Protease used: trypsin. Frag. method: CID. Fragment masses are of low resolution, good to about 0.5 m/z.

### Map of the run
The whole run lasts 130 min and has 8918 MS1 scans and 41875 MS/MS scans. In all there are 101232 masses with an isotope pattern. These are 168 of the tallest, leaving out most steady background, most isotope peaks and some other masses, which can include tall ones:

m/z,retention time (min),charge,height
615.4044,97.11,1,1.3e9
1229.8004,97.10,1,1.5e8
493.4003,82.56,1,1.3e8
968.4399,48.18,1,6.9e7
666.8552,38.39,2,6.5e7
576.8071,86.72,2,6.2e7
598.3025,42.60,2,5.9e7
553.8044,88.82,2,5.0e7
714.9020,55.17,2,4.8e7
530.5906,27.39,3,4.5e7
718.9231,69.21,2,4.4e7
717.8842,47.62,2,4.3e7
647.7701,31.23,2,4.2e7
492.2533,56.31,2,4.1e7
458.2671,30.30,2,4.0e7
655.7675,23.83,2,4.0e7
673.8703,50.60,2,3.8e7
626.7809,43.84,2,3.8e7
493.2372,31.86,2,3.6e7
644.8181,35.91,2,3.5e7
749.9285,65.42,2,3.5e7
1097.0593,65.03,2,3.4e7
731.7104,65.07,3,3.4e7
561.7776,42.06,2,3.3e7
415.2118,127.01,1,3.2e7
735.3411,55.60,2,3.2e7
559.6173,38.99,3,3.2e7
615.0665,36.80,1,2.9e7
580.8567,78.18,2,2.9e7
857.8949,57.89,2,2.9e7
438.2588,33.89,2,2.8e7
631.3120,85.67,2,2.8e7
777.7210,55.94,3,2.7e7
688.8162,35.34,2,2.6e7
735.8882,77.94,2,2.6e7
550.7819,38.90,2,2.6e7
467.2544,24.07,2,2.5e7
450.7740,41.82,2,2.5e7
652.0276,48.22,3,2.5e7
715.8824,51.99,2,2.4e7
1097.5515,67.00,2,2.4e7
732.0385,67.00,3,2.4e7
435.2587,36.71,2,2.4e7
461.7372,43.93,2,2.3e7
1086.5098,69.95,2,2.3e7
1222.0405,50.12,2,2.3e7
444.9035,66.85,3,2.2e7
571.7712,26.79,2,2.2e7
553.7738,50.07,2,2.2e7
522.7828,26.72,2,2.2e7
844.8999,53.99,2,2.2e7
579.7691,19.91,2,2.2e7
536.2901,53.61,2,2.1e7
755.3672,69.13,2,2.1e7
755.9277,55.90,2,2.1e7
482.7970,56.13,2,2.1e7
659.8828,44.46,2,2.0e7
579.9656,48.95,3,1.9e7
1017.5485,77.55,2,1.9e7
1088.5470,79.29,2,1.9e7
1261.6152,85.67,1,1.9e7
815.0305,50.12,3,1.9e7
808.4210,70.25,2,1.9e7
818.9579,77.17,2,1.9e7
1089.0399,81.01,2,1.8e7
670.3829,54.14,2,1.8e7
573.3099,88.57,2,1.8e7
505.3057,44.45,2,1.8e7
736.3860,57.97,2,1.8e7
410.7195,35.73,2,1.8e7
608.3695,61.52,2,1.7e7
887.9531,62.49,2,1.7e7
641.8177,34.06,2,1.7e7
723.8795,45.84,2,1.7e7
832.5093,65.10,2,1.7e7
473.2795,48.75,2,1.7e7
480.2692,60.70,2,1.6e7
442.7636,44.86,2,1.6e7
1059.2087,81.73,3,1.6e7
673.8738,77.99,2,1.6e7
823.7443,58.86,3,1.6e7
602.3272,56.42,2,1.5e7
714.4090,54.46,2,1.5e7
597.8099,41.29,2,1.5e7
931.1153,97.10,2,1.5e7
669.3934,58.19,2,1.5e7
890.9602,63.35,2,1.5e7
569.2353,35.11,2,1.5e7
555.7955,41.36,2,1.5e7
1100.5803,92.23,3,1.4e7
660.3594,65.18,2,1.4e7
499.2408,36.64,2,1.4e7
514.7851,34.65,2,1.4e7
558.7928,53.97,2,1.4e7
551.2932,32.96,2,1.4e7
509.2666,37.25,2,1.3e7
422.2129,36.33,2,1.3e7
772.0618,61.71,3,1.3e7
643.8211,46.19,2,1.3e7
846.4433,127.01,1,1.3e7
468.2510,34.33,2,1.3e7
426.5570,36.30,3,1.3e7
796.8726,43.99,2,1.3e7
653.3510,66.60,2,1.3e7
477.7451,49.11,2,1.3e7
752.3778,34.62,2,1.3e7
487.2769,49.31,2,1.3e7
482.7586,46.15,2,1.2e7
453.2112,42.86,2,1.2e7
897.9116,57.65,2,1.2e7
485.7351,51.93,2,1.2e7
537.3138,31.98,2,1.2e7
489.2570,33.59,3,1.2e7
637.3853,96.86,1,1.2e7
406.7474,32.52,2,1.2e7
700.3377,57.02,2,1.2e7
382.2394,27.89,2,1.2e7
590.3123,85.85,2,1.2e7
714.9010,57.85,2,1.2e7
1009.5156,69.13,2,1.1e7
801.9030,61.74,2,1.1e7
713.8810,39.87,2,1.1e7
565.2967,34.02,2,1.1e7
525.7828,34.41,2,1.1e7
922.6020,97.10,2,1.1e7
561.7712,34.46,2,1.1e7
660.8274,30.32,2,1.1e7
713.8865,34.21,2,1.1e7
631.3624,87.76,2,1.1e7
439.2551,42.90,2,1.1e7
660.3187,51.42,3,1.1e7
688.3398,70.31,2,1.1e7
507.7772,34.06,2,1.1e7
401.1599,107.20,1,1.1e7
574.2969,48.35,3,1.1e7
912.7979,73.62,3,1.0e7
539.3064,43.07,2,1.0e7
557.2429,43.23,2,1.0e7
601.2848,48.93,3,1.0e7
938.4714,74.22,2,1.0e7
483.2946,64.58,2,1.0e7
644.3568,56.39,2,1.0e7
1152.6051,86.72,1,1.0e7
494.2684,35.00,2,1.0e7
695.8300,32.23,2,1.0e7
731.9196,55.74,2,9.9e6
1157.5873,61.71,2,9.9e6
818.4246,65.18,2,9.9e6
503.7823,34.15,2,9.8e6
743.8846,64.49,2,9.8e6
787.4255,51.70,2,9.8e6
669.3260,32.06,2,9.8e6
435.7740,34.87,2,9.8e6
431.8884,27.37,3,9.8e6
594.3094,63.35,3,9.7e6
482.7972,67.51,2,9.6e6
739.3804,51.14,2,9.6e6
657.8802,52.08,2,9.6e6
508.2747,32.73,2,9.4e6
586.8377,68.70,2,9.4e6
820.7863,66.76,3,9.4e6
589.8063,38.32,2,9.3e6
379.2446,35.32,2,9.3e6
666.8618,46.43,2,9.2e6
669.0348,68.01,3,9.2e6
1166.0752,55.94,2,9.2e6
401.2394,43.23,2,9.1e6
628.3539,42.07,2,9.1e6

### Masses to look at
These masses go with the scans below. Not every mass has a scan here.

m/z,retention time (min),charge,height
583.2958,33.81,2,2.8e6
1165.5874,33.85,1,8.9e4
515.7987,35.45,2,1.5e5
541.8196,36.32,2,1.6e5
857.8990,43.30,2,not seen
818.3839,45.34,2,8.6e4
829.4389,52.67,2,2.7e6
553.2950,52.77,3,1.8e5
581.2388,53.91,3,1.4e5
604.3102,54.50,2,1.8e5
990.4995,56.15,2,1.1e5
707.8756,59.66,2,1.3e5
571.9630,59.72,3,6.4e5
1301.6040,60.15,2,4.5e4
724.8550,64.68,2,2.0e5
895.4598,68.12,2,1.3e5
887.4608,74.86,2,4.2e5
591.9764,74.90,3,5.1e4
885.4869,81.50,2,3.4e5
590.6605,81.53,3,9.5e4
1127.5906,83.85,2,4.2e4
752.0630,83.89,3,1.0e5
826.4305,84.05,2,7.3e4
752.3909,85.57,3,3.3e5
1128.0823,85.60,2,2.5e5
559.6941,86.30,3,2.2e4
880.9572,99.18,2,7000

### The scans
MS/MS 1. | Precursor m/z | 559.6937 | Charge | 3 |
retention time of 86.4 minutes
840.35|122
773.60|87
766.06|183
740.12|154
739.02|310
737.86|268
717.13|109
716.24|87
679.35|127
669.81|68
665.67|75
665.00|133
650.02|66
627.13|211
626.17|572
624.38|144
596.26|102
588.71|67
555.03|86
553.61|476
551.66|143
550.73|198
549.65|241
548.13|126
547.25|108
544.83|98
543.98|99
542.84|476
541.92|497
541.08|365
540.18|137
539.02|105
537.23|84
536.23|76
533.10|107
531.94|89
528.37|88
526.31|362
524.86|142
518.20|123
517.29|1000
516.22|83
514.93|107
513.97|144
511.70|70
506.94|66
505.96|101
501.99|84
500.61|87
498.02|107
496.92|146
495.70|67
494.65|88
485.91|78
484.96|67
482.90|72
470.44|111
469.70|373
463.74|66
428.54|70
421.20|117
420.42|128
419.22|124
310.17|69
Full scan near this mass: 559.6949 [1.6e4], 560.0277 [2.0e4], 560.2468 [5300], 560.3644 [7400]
Fragment assignments:
626.17	y6
505.96	y10²⁺
541.08	y11²⁺ +A
596.26	b6
419.22	b9²⁺ +AGL
469.70	b10²⁺ +T
526.31	b11²⁺ +L
766.06	b16²⁺
517.29	b11-H2O²⁺
627.13	y6 M+1
Candidates, best first:
* LANLALAGLTLAPLVVK (confidence 90%)

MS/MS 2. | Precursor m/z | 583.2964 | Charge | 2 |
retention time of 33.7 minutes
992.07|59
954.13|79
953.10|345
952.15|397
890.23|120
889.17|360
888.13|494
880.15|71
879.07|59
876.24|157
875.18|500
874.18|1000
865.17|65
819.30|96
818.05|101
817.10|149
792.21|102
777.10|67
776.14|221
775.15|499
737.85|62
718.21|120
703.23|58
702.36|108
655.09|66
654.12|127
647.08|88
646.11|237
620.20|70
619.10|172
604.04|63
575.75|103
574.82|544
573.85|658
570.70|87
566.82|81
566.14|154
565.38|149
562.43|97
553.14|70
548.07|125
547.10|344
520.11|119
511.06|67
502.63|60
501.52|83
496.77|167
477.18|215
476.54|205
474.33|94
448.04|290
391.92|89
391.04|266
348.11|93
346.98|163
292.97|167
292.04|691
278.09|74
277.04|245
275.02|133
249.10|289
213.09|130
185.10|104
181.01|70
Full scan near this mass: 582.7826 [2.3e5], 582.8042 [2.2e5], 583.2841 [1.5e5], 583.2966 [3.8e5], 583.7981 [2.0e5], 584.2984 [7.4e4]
Fragment assignments:
346.98	y3 +GDR
448.04	y4 +T
547.10	y5 +V
646.11	y6 +V
775.15	y7 +E
874.18	y8 +V
292.04	b2 +YQ
391.04	b3 +V
520.11	b4 +E
619.10	b5 +V
718.21	b6 +V
819.30	b7 +T
275.02	b2-NH3
573.85	precursor-H2O²⁺
391.92	b3 M+1
548.07	y5 M+1
620.20	b5 M+1
647.08	y6 M+1
776.14	y7 M+1
875.18	y8 M+1
Candidates, best first:
* YQVEVVTGDR (confidence 99%)

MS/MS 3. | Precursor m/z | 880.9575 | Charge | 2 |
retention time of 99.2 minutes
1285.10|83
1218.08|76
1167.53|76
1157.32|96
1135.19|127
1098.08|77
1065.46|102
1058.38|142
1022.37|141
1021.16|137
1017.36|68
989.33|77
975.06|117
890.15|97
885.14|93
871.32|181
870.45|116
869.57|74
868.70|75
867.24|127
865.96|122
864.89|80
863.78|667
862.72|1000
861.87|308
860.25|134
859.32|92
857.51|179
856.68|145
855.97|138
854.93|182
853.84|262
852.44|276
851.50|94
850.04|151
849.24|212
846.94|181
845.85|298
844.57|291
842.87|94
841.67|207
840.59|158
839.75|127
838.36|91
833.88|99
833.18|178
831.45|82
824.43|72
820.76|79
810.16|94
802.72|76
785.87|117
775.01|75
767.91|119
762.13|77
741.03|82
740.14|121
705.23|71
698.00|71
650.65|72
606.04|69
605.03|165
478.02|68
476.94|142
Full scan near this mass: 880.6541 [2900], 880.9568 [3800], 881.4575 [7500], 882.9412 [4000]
Fragment assignments:
476.94	y4
605.03	y5 +Q
775.01	y7 +AV
890.15	y8 +D
1021.16	y9 +M
767.91	y13²⁺
824.43	y14²⁺ +L
740.14	b6
871.32	b7 +M
606.04	y5 M+1
Candidates, best first:
* LLWDVIMDAVQWSGK (confidence 70%)
* LLWDVLMDAVQWSGK (confidence 20%)

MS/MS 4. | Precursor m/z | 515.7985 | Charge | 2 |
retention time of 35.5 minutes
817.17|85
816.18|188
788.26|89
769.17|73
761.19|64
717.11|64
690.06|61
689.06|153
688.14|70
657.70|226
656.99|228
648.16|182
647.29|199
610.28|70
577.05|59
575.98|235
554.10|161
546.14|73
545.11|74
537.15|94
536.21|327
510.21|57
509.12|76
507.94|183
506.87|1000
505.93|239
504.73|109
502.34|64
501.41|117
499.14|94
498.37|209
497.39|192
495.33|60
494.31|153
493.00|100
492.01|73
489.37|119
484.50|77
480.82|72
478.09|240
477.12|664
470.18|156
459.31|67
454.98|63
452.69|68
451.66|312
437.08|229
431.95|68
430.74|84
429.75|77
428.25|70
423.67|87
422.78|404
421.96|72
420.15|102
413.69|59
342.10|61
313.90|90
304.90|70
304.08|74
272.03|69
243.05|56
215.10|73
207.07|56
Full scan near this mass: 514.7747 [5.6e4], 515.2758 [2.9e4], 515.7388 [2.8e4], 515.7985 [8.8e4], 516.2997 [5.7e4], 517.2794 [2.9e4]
Fragment assignments:
420.15	y4
477.12	y5 +G
575.98	y6 +V
689.06	y7 +L
788.26	y8 +V
451.66	y9²⁺ +I
243.05	b2 +EI
342.10	b3 +V
454.98	b4 +L
554.10	b5 +V
437.08	b4-H2O
536.21	b5-H2O
313.90	a3
506.87	precursor-H2O²⁺
478.09	y5 M+1
537.15	b5-H2O M+1
577.05	y6 M+1
690.06	y7 M+1
Candidates, best first:
* EIVLVGGSTR (confidence 65%)
* ELVLVGGSTR (confidence 25%)

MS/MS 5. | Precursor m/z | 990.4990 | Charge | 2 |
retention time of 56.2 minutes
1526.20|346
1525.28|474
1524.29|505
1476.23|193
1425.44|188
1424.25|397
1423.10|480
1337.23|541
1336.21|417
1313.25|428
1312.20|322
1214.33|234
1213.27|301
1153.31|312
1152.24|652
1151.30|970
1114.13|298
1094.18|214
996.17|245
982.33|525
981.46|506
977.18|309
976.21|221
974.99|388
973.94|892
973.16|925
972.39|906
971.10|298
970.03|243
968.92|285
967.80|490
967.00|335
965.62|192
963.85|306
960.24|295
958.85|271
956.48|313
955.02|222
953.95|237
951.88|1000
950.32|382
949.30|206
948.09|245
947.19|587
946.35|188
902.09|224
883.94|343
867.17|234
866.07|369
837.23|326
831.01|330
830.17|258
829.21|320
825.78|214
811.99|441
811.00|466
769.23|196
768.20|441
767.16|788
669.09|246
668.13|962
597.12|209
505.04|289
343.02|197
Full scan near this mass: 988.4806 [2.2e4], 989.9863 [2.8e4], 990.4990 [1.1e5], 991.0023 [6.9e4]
Fragment assignments:
505.04	y5
668.13	y6 +Y
767.16	y7 +V
866.07	y8 +V
1094.18	y10 +VE
1151.30	y11 +G
1336.21	y13 +GQ
1524.29	y15 +TS
883.94	y17²⁺ +EI
343.02	b3 +VNE
829.21	b8
1114.13	b11 +GVE
1213.27	b12 +V
1312.20	b13 +V
811.00	b8-H2O
981.46	precursor-H2O²⁺
669.09	y6 M+1
768.20	y7 M+1
867.17	y8 M+1
1152.24	y11 M+1
1214.33	b12 M+1
1525.28	y15 M+1
Candidates, best first:
* VNEITSGQGVEVVYDSVGK (confidence 99%)

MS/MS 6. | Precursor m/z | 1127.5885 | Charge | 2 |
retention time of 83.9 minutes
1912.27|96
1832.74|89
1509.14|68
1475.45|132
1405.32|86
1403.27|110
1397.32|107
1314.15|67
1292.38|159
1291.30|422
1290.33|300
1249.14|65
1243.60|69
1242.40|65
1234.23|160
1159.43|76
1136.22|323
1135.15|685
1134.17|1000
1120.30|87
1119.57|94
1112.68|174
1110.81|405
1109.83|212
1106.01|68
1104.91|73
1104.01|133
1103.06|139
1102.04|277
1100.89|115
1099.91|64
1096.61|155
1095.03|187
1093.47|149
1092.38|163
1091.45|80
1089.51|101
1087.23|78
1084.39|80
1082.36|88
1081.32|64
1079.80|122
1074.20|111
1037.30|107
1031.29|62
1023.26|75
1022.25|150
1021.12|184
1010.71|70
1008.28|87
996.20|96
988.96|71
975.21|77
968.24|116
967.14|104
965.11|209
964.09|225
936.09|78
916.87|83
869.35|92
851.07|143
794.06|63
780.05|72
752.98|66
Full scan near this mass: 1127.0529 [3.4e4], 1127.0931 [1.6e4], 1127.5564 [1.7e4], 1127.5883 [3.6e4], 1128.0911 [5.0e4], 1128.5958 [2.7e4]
Fragment assignments:
1037.30	y10
1134.17	y11 +P
1290.33	y13 +GV
1403.27	y14 +I
996.20	y19²⁺
780.05	b6
851.07	b7 +A
964.09	b8 +I
1021.12	b9 +G
1120.30	b10 +V
936.09	a8
1022.25	b9 M+1
1135.15	y11 M+1
Candidates, best first:
* VYC(cam)PLFAIGVPGYFNGGVPVK (confidence 35%)

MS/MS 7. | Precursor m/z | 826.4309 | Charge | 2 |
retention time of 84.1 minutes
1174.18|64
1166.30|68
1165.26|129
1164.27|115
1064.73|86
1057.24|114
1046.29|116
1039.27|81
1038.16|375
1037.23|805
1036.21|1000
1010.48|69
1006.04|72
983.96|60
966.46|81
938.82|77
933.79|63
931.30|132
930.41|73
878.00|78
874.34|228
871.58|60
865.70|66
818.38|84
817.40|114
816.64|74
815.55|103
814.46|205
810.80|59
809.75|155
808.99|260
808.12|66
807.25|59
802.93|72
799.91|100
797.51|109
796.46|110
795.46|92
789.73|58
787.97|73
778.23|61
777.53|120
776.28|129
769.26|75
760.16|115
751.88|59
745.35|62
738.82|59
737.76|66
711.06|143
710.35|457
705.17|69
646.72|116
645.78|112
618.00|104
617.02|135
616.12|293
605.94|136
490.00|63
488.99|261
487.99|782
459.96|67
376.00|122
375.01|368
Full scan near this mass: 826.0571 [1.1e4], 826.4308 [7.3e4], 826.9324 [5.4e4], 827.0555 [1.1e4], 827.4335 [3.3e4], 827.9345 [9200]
Fragment assignments: nothing assigned
Candidates, best first: no confident match

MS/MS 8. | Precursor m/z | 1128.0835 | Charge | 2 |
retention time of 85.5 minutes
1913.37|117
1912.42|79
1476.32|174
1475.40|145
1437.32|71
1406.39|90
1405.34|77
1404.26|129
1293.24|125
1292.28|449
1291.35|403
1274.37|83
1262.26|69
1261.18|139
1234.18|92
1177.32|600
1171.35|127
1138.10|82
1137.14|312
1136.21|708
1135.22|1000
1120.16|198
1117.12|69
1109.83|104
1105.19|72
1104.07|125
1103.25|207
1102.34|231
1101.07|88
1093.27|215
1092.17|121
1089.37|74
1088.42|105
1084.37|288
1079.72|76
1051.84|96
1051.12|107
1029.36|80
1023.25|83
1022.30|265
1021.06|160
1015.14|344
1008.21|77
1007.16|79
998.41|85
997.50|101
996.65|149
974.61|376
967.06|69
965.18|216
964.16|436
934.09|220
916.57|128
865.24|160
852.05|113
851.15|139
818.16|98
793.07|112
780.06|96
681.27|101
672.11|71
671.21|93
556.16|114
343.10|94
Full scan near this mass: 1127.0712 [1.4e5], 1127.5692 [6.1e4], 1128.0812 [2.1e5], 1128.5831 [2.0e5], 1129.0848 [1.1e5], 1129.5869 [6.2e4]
Fragment assignments:
343.10	y3 +PVK
556.16	y6 +GGV
671.21	y7 +N(deam)
818.16	y8 +F
1135.22	y11 +PGY
1234.18	y12 +V
1291.35	y13 +G
1404.26	y14 +I
1475.40	y15 +A
916.57	y18²⁺ +PLF
996.65	y19²⁺ +C(cam)
780.06	b6
851.15	b7 +A
964.16	b8 +I
1021.06	b9 +G
1120.16	b10 +V
1274.37	b12 +PG
1437.32	b13 +Y
1117.12	y11-H2O
1102.34	b10-H2O
965.18	b8 M+1
1136.21	y11 M+1
1405.34	y14 M+1
Candidates, best first:
* VYC(cam)PLFAIGVPGYFN(deam)GGVPVK (confidence 98%)

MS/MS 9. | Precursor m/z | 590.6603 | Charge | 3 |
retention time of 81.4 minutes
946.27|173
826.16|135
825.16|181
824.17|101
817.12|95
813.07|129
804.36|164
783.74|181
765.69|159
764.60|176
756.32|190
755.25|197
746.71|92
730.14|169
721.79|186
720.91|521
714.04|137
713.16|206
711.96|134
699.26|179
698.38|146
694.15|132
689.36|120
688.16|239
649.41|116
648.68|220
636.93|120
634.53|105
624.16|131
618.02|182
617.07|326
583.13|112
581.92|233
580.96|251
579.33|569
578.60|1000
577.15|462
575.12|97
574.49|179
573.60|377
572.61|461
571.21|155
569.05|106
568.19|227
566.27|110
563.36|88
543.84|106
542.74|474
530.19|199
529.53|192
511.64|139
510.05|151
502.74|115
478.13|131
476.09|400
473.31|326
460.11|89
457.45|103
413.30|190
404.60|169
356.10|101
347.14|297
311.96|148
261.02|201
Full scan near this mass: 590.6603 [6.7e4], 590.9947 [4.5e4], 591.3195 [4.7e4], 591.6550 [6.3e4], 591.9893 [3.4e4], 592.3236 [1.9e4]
Fragment assignments:
261.02	y3 +GGK
617.07	y6 +NEI
473.31	y9²⁺ +SQL
636.93	y12²⁺ +TLL
720.91	y14²⁺ +PA
764.60	y15²⁺ +S
413.30	b8²⁺
577.15	b11²⁺ +SQL
634.53	b12²⁺ +N
Candidates, best first:
* ELSPATLLSQLNEIGGK (confidence 99%)

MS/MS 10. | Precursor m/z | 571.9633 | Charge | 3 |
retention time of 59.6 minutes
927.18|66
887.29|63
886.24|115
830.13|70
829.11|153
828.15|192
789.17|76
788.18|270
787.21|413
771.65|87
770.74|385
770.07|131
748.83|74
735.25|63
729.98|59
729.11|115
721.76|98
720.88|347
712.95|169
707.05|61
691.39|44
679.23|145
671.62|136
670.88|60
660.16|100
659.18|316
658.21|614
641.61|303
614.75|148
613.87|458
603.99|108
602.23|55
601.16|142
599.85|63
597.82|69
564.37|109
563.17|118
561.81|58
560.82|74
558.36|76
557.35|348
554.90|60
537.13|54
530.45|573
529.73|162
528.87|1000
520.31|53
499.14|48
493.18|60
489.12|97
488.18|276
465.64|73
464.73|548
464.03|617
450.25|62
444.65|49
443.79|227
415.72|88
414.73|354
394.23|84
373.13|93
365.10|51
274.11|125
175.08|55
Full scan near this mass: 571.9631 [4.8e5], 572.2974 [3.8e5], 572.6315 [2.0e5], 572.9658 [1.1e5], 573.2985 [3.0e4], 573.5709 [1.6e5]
Fragment assignments:
175.08	y1 +R
488.18	y4 +TDP
601.16	y5 +L
373.13	y11³⁺
493.18	b11²⁺
557.35	b12²⁺ +K
613.87	b13²⁺ +L
770.74	b16²⁺ +TDP
712.95	b15-H2O²⁺
489.12	y4 M+1
602.23	y5 M+1
Candidates, best first:
* NGVTEPAASASKLTDPR (confidence 55%)

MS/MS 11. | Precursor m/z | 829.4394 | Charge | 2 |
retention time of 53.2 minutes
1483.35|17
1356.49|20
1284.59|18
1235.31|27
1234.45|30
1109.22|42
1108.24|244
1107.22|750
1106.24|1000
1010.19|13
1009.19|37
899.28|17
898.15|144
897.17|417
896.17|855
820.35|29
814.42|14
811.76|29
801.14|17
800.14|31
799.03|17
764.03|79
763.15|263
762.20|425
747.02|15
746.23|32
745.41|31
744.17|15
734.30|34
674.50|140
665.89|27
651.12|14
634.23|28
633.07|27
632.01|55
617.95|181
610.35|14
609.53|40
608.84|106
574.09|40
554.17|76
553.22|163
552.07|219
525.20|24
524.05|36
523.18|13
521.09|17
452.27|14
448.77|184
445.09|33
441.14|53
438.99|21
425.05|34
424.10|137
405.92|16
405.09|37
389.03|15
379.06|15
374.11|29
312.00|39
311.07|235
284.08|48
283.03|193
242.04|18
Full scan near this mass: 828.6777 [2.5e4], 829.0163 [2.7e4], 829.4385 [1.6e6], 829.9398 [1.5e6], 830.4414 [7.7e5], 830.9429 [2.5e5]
Fragment assignments:
374.11	y3 +AQR
445.09	y4 +A
574.09	y5 +E
896.17	y8 +PPQ
448.77	y8²⁺
1009.19	y9 +L
1106.24	y10 +P
1234.45	y11 +Q
617.95	y11²⁺
674.50	y12²⁺ +L
311.07	b2 +FY
424.10	b3 +L
552.07	b4 +Q
762.20	b6 +PL
608.84	y11-H2O²⁺
632.01	b5-NH3
745.41	b6-NH3
283.03	a2
524.05	a4
734.30	a6
820.35	precursor-H2O²⁺
425.05	b3 M+1
633.07	b5-NH3 M+1
763.15	b6 M+1
897.17	y8 M+1
1010.19	y9 M+1
1107.22	y10 M+1
1235.31	y11 M+1
Candidates, best first:
* FYLQPLPPQEAAQR (confidence 99%)

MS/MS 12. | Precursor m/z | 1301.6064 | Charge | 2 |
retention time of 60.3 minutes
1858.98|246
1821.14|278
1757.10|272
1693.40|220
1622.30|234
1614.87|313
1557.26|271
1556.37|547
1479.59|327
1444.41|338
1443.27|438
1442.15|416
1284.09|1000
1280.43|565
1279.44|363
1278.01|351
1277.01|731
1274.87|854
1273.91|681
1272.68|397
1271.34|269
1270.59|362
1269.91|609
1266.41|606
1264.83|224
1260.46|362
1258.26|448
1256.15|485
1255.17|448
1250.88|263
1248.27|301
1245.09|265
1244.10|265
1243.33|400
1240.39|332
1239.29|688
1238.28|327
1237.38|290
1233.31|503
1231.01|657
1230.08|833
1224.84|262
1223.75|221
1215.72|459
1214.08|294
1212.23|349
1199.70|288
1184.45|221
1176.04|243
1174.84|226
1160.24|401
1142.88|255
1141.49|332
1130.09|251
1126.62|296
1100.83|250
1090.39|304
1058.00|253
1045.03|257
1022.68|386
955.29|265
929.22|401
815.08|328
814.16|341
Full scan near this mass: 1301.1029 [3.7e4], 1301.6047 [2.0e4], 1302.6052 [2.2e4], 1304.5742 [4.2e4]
Fragment assignments:
814.16	y9
929.22	y10 +D
1230.08	y13 +EGD
1442.15	y15 +PD
1022.68	y20²⁺
1130.09	y22²⁺ +TL
1243.33	y24²⁺ +NL
1256.15	b11
1238.28	b11-H2O
1239.29	b11-NH3
1231.01	y13 M+1
1240.39	b11-NH3 M+1
1443.27	y15 M+1
Candidates, best first:
* DNLTLWTSDLPDEGDDAPKGDGAAK via the M+1 peak (confidence 65%)

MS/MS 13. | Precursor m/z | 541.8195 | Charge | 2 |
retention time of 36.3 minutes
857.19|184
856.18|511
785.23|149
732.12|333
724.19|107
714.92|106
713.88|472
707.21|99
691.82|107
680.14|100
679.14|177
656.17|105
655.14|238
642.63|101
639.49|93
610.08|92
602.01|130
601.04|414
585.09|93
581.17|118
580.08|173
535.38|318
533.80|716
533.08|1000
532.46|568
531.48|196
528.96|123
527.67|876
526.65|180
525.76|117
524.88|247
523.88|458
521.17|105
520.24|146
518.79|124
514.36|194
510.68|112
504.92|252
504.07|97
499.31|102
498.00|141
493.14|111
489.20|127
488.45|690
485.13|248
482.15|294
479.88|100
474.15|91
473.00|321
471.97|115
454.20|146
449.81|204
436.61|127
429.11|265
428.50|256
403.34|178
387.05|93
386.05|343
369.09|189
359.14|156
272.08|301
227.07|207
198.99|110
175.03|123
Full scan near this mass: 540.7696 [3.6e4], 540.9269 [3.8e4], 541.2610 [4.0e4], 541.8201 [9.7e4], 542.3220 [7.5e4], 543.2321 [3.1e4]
Fragment assignments:
175.03	y1 +R
272.08	y2 +P
359.14	y3 +S
473.00	y4 +N
601.04	y5 +Q
785.23	y7 +AL
856.18	y8 +A
485.13	y9²⁺ +L
227.07	b2 +LL
369.09	b4 +AA
482.15	b5 +L
610.08	b6 +Q
724.19	b7 +N
707.21	b7-NH3
198.99	a2
532.46	precursor-H2O²⁺
474.15	y4 M+1
602.01	y5 M+1
857.19	y8 M+1
Candidates, best first:
* LLAALQNSPR (confidence 99%)

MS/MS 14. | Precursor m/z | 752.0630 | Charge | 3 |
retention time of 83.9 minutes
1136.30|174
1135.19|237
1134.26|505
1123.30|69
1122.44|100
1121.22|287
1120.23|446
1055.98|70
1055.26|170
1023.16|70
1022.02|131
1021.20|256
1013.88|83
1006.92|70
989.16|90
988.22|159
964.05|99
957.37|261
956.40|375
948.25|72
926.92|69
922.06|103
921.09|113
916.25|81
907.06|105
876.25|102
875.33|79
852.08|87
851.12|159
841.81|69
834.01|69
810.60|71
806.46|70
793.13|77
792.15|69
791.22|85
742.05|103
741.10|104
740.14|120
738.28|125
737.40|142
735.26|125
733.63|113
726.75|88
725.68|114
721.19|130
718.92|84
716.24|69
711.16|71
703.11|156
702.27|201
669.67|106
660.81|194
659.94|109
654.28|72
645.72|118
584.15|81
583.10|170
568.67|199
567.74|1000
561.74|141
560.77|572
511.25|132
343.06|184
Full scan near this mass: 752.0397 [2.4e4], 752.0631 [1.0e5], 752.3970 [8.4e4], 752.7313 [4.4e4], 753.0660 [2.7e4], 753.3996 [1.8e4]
Compared with scan 8, this peptide measures about 0.99 Da lighter. Shared peaks include scan 8's b7, b8, b9, b10, y3 and y18²⁺.
Fragment assignments:
343.06	y3 +PVK
1134.26	y11
567.74	y11²⁺
645.72	y13²⁺ +GV
702.27	y14²⁺ +I
916.25	y18²⁺
851.12	b7
964.05	b8 +I
1021.20	b9 +G
1120.23	b10 +V
560.77	b10²⁺
956.40	b18²⁺
852.08	b7 M+1
1022.02	b9 M+1
1121.22	b10 M+1
1135.19	y11 M+1
Candidates, best first:
* VYC(cam)PLFAIGVPGYFNGGVPVK (confidence 90%)

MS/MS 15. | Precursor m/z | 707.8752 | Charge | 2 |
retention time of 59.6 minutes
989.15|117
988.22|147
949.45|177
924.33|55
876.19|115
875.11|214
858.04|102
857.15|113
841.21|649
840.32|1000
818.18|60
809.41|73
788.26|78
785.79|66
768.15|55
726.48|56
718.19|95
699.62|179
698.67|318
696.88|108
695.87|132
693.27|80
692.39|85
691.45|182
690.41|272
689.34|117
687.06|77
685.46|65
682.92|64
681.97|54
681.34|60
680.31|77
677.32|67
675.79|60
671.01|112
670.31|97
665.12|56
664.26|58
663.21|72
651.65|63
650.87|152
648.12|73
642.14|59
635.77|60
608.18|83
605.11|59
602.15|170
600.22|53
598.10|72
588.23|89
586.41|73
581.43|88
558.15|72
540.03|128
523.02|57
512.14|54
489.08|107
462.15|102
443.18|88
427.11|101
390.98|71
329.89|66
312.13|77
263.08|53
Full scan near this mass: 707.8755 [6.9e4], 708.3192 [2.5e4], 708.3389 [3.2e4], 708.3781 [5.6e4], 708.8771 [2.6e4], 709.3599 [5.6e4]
Fragment assignments:
489.08	y4
602.15	y5 +I
788.26	y6 +W
875.11	y7 +S
988.22	y8 +L
650.87	y11²⁺ +PSQ
427.11	b4
540.03	b5 +L
523.02	b5-NH3
512.14	a5
698.67	precursor-H2O²⁺
876.19	y7 M+1
989.15	y8 M+1
Candidates, best first:
* NPSQLSWINLSR (confidence 99%)

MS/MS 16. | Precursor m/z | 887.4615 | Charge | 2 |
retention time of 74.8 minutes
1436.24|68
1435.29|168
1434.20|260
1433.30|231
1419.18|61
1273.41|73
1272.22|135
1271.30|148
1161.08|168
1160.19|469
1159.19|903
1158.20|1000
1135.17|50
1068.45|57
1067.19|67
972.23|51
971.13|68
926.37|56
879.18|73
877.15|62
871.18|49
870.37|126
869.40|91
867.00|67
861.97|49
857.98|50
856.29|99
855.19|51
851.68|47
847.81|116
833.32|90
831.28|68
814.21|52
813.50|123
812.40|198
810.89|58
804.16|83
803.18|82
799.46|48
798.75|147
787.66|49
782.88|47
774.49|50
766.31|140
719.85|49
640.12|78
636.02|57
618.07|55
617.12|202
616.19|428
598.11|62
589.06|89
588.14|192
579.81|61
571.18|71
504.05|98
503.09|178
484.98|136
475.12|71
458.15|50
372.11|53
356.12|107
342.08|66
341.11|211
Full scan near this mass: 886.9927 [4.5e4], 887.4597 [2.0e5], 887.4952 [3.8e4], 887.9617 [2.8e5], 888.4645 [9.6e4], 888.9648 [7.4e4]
Fragment assignments:
341.11	y3 +PPK
640.12	y6 +PMA
803.18	y7 +Y
1158.20	y10 +PEE
579.81	y10²⁺
1271.30	y11 +L
766.31	y13²⁺ +LF
356.12	b3 +LEL
503.09	b4 +F
616.19	b5 +L
1433.30	b12
484.98	b4-H2O
598.11	b5-H2O
475.12	a4
588.14	a5
617.12	b5 M+1
1159.19	y10 M+1
1272.22	y11 M+1
Candidates, best first:
* LELFLPEEYPMAPPK (confidence 99%)

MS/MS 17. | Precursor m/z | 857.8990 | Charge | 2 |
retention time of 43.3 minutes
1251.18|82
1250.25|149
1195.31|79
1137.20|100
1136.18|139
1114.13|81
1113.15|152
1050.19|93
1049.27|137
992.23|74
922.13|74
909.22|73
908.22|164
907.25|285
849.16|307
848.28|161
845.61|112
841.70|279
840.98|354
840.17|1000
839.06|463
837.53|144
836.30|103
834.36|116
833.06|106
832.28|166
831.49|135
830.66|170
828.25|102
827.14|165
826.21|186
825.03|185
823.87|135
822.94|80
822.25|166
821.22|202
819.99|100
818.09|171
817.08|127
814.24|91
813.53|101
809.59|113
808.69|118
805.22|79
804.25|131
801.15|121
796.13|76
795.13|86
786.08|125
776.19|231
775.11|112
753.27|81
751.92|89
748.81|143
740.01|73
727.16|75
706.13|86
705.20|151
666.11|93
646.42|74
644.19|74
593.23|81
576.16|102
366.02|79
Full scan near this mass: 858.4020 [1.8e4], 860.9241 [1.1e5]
Fragment assignments:
776.19	y7
1049.27	y10 +GSE
1250.25	y12 +NS
748.81	y14²⁺ +FV
366.02	b3 +AFF
666.11	b6 +VNS
922.13	b9-NH3
705.20	y6 or b7-H2O
849.16	precursor-H2O²⁺
1050.19	y10 M+1
1251.18	y12 M+1
Candidates, best first:
* AFFVNSGSEAN(deam)DTQVK (confidence 65%)
* AFFVNSGSEANDTQ(deam)VK (confidence 30%)

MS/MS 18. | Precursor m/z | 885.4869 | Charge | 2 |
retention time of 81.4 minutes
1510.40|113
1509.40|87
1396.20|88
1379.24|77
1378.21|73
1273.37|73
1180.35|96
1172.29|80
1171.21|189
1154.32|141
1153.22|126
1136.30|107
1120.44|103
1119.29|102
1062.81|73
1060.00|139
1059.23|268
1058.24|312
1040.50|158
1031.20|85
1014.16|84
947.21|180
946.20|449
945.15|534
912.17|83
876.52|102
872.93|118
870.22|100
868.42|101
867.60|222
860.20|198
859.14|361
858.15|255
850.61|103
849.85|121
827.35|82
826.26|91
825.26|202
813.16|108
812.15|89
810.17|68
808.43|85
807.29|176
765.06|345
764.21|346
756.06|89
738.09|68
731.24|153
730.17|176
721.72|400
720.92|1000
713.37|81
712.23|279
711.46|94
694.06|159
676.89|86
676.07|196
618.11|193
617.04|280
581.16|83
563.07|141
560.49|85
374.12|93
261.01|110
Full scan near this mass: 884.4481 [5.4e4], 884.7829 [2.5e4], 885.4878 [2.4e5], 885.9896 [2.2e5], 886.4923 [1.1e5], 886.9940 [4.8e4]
Same neutral mass as scan 9, at another charge and at about the same time. The peaks in common include scan 9's y3, y6, y14²⁺ and y15²⁺.
Fragment assignments:
261.01	y3 +GGK
374.12	y4 +I
617.04	y6 +NE
730.17	y7 +L
858.15	y8 +Q
945.15	y9 +S
1058.24	y10 +L
1171.21	y11 +L
720.92	y14²⁺ +PAT
764.21	y15²⁺ +S
712.23	b7
825.26	b8 +L
912.17	b9 +S
1154.32	y11-NH3
581.16	b6-H2O
694.06	b7-H2O
807.29	b8-H2O
1136.30	b11-NH3
1379.24	b13-NH3
876.52	precursor-H2O²⁺
713.37	b7 M+1
808.43	b8-H2O M+1
826.26	b8 M+1
1172.29	y11 M+1
Candidates, best first:
* ELSPATLLSQLNEIGGK (confidence 99%)

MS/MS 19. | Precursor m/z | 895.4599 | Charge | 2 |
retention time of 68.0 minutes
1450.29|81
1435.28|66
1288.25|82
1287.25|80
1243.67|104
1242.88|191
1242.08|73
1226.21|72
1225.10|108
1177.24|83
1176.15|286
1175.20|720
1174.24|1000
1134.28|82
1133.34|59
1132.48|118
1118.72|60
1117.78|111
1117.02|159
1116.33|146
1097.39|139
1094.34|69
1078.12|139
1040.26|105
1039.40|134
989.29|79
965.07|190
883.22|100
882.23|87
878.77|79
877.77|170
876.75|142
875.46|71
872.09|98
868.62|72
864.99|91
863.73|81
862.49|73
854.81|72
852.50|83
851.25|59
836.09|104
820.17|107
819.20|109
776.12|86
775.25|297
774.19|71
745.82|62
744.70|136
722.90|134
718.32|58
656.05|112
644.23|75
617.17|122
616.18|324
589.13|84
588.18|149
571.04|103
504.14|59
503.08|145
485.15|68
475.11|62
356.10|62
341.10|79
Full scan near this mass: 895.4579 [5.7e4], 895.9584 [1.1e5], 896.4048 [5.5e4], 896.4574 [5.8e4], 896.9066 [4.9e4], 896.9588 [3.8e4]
Against scan 16, this peptide measures about 16.00 Da heavier. Recurring here: scan 16's b3, b4, b5 and y3. Moved by the same mass, divided by the ion's charge: scan 16's y6 to 656.05, y7 to 819.20, y10 to 1174.24, y13²⁺ to 774.19.
Fragment assignments:
341.10	y3 +PPK
656.05	y6 +PM(ox)A
819.20	y7 +Y
1174.24	y10 +PEE
644.23	y11²⁺ +L
774.19	y13²⁺ +LF
356.10	b3 +LEL
503.08	b4 +F
616.18	b5 +L
1134.28	b9
485.15	b4-H2O
1116.33	b9-H2O
475.11	a4
588.18	a5
504.14	b4 M+1
617.17	b5 M+1
1175.20	y10 M+1
Candidates, best first:
* LELFLPEEYPM(ox)APPK (confidence 99%)

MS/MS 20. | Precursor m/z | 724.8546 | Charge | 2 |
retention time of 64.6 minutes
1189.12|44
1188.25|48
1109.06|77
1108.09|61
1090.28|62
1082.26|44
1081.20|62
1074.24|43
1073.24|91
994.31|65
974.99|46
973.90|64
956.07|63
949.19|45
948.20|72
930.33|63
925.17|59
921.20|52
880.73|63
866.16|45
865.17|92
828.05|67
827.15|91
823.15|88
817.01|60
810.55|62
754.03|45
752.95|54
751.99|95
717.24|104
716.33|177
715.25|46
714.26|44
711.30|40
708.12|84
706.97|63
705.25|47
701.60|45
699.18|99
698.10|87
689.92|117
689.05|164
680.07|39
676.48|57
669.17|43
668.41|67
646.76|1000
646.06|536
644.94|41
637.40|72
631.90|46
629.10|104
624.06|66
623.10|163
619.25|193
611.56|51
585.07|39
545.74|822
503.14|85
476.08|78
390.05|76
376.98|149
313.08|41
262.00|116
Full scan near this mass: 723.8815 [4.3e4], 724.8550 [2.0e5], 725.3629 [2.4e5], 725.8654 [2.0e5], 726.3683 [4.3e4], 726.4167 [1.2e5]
Fragment assignments:
262.00	y2 +DK
390.05	y3 +Q
503.14	y4 +L
689.05	y5 +W
948.20	y7 +MQ
930.33	y7-H2O
1090.28	y8-H2O
545.74	y8-H2O²⁺
313.08	a4
949.19	y7 M+1
Candidates, best first:
* LGGLC(cam)MQWLQDK (confidence 85%)

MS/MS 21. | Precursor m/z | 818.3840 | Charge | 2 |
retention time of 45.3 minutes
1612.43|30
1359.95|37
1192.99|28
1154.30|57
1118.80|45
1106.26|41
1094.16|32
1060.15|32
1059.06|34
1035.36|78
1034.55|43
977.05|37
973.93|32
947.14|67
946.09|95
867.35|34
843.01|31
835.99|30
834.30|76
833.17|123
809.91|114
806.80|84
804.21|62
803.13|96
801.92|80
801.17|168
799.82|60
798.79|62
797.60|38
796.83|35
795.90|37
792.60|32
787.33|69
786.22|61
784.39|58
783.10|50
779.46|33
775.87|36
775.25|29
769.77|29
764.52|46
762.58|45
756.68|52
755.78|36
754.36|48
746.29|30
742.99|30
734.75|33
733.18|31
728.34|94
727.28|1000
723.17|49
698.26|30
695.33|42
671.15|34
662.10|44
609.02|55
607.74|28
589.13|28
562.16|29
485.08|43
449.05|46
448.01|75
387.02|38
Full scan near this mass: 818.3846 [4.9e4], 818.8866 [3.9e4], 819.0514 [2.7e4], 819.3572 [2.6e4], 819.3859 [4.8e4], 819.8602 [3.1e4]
Fragment assignments:
833.17	y8
946.09	y9 +L
803.13	b7
786.22	b7-NH3
775.25	a7
809.91	precursor-NH3²⁺
804.21	b7 M+1
834.30	y8 M+1
947.14	y9 M+1
Candidates, best first:
* FQDGEILGNDVGSER (confidence 80%)

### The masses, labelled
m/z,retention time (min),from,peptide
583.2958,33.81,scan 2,YQVEVVTGDR
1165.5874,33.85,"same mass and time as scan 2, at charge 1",YQVEVVTGDR
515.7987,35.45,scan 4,EIVLVGGSTR (I or L uncertain)
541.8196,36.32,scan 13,LLAALQNSPR
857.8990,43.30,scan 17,AFFVNSGSEAN(deam)DTQVK (site uncertain)
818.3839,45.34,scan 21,FQDGEILGNDVGSER (uncertain)
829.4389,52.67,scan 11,FYLQPLPPQEAAQR
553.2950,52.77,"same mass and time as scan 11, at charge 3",FYLQPLPPQEAAQR
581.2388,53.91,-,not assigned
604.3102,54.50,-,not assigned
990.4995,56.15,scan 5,VNEITSGQGVEVVYDSVGK
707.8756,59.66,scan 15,NPSQLSWINLSR
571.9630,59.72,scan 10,NGVTEPAASASKLTDPR (uncertain)
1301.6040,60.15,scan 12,DNLTLWTSDLPDEGDDAPKGDGAAK via the M+1 peak (uncertain)
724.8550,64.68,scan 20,LGGLC(cam)MQWLQDK
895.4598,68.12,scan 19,LELFLPEEYPM(ox)APPK
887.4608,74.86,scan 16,LELFLPEEYPMAPPK
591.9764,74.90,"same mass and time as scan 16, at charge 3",LELFLPEEYPMAPPK
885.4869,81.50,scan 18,ELSPATLLSQLNEIGGK
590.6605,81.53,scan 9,ELSPATLLSQLNEIGGK
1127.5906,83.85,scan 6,VYC(cam)PLFAIGVPGYFNGGVPVK (only a guess)
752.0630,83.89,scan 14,VYC(cam)PLFAIGVPGYFNGGVPVK
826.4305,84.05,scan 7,not assigned
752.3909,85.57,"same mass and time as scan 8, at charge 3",VYC(cam)PLFAIGVPGYFN(deam)GGVPVK
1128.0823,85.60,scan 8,VYC(cam)PLFAIGVPGYFN(deam)GGVPVK
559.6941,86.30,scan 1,LANLALAGLTLAPLVVK
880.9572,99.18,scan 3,LLWDVIMDAVQWSGK (I or L uncertain)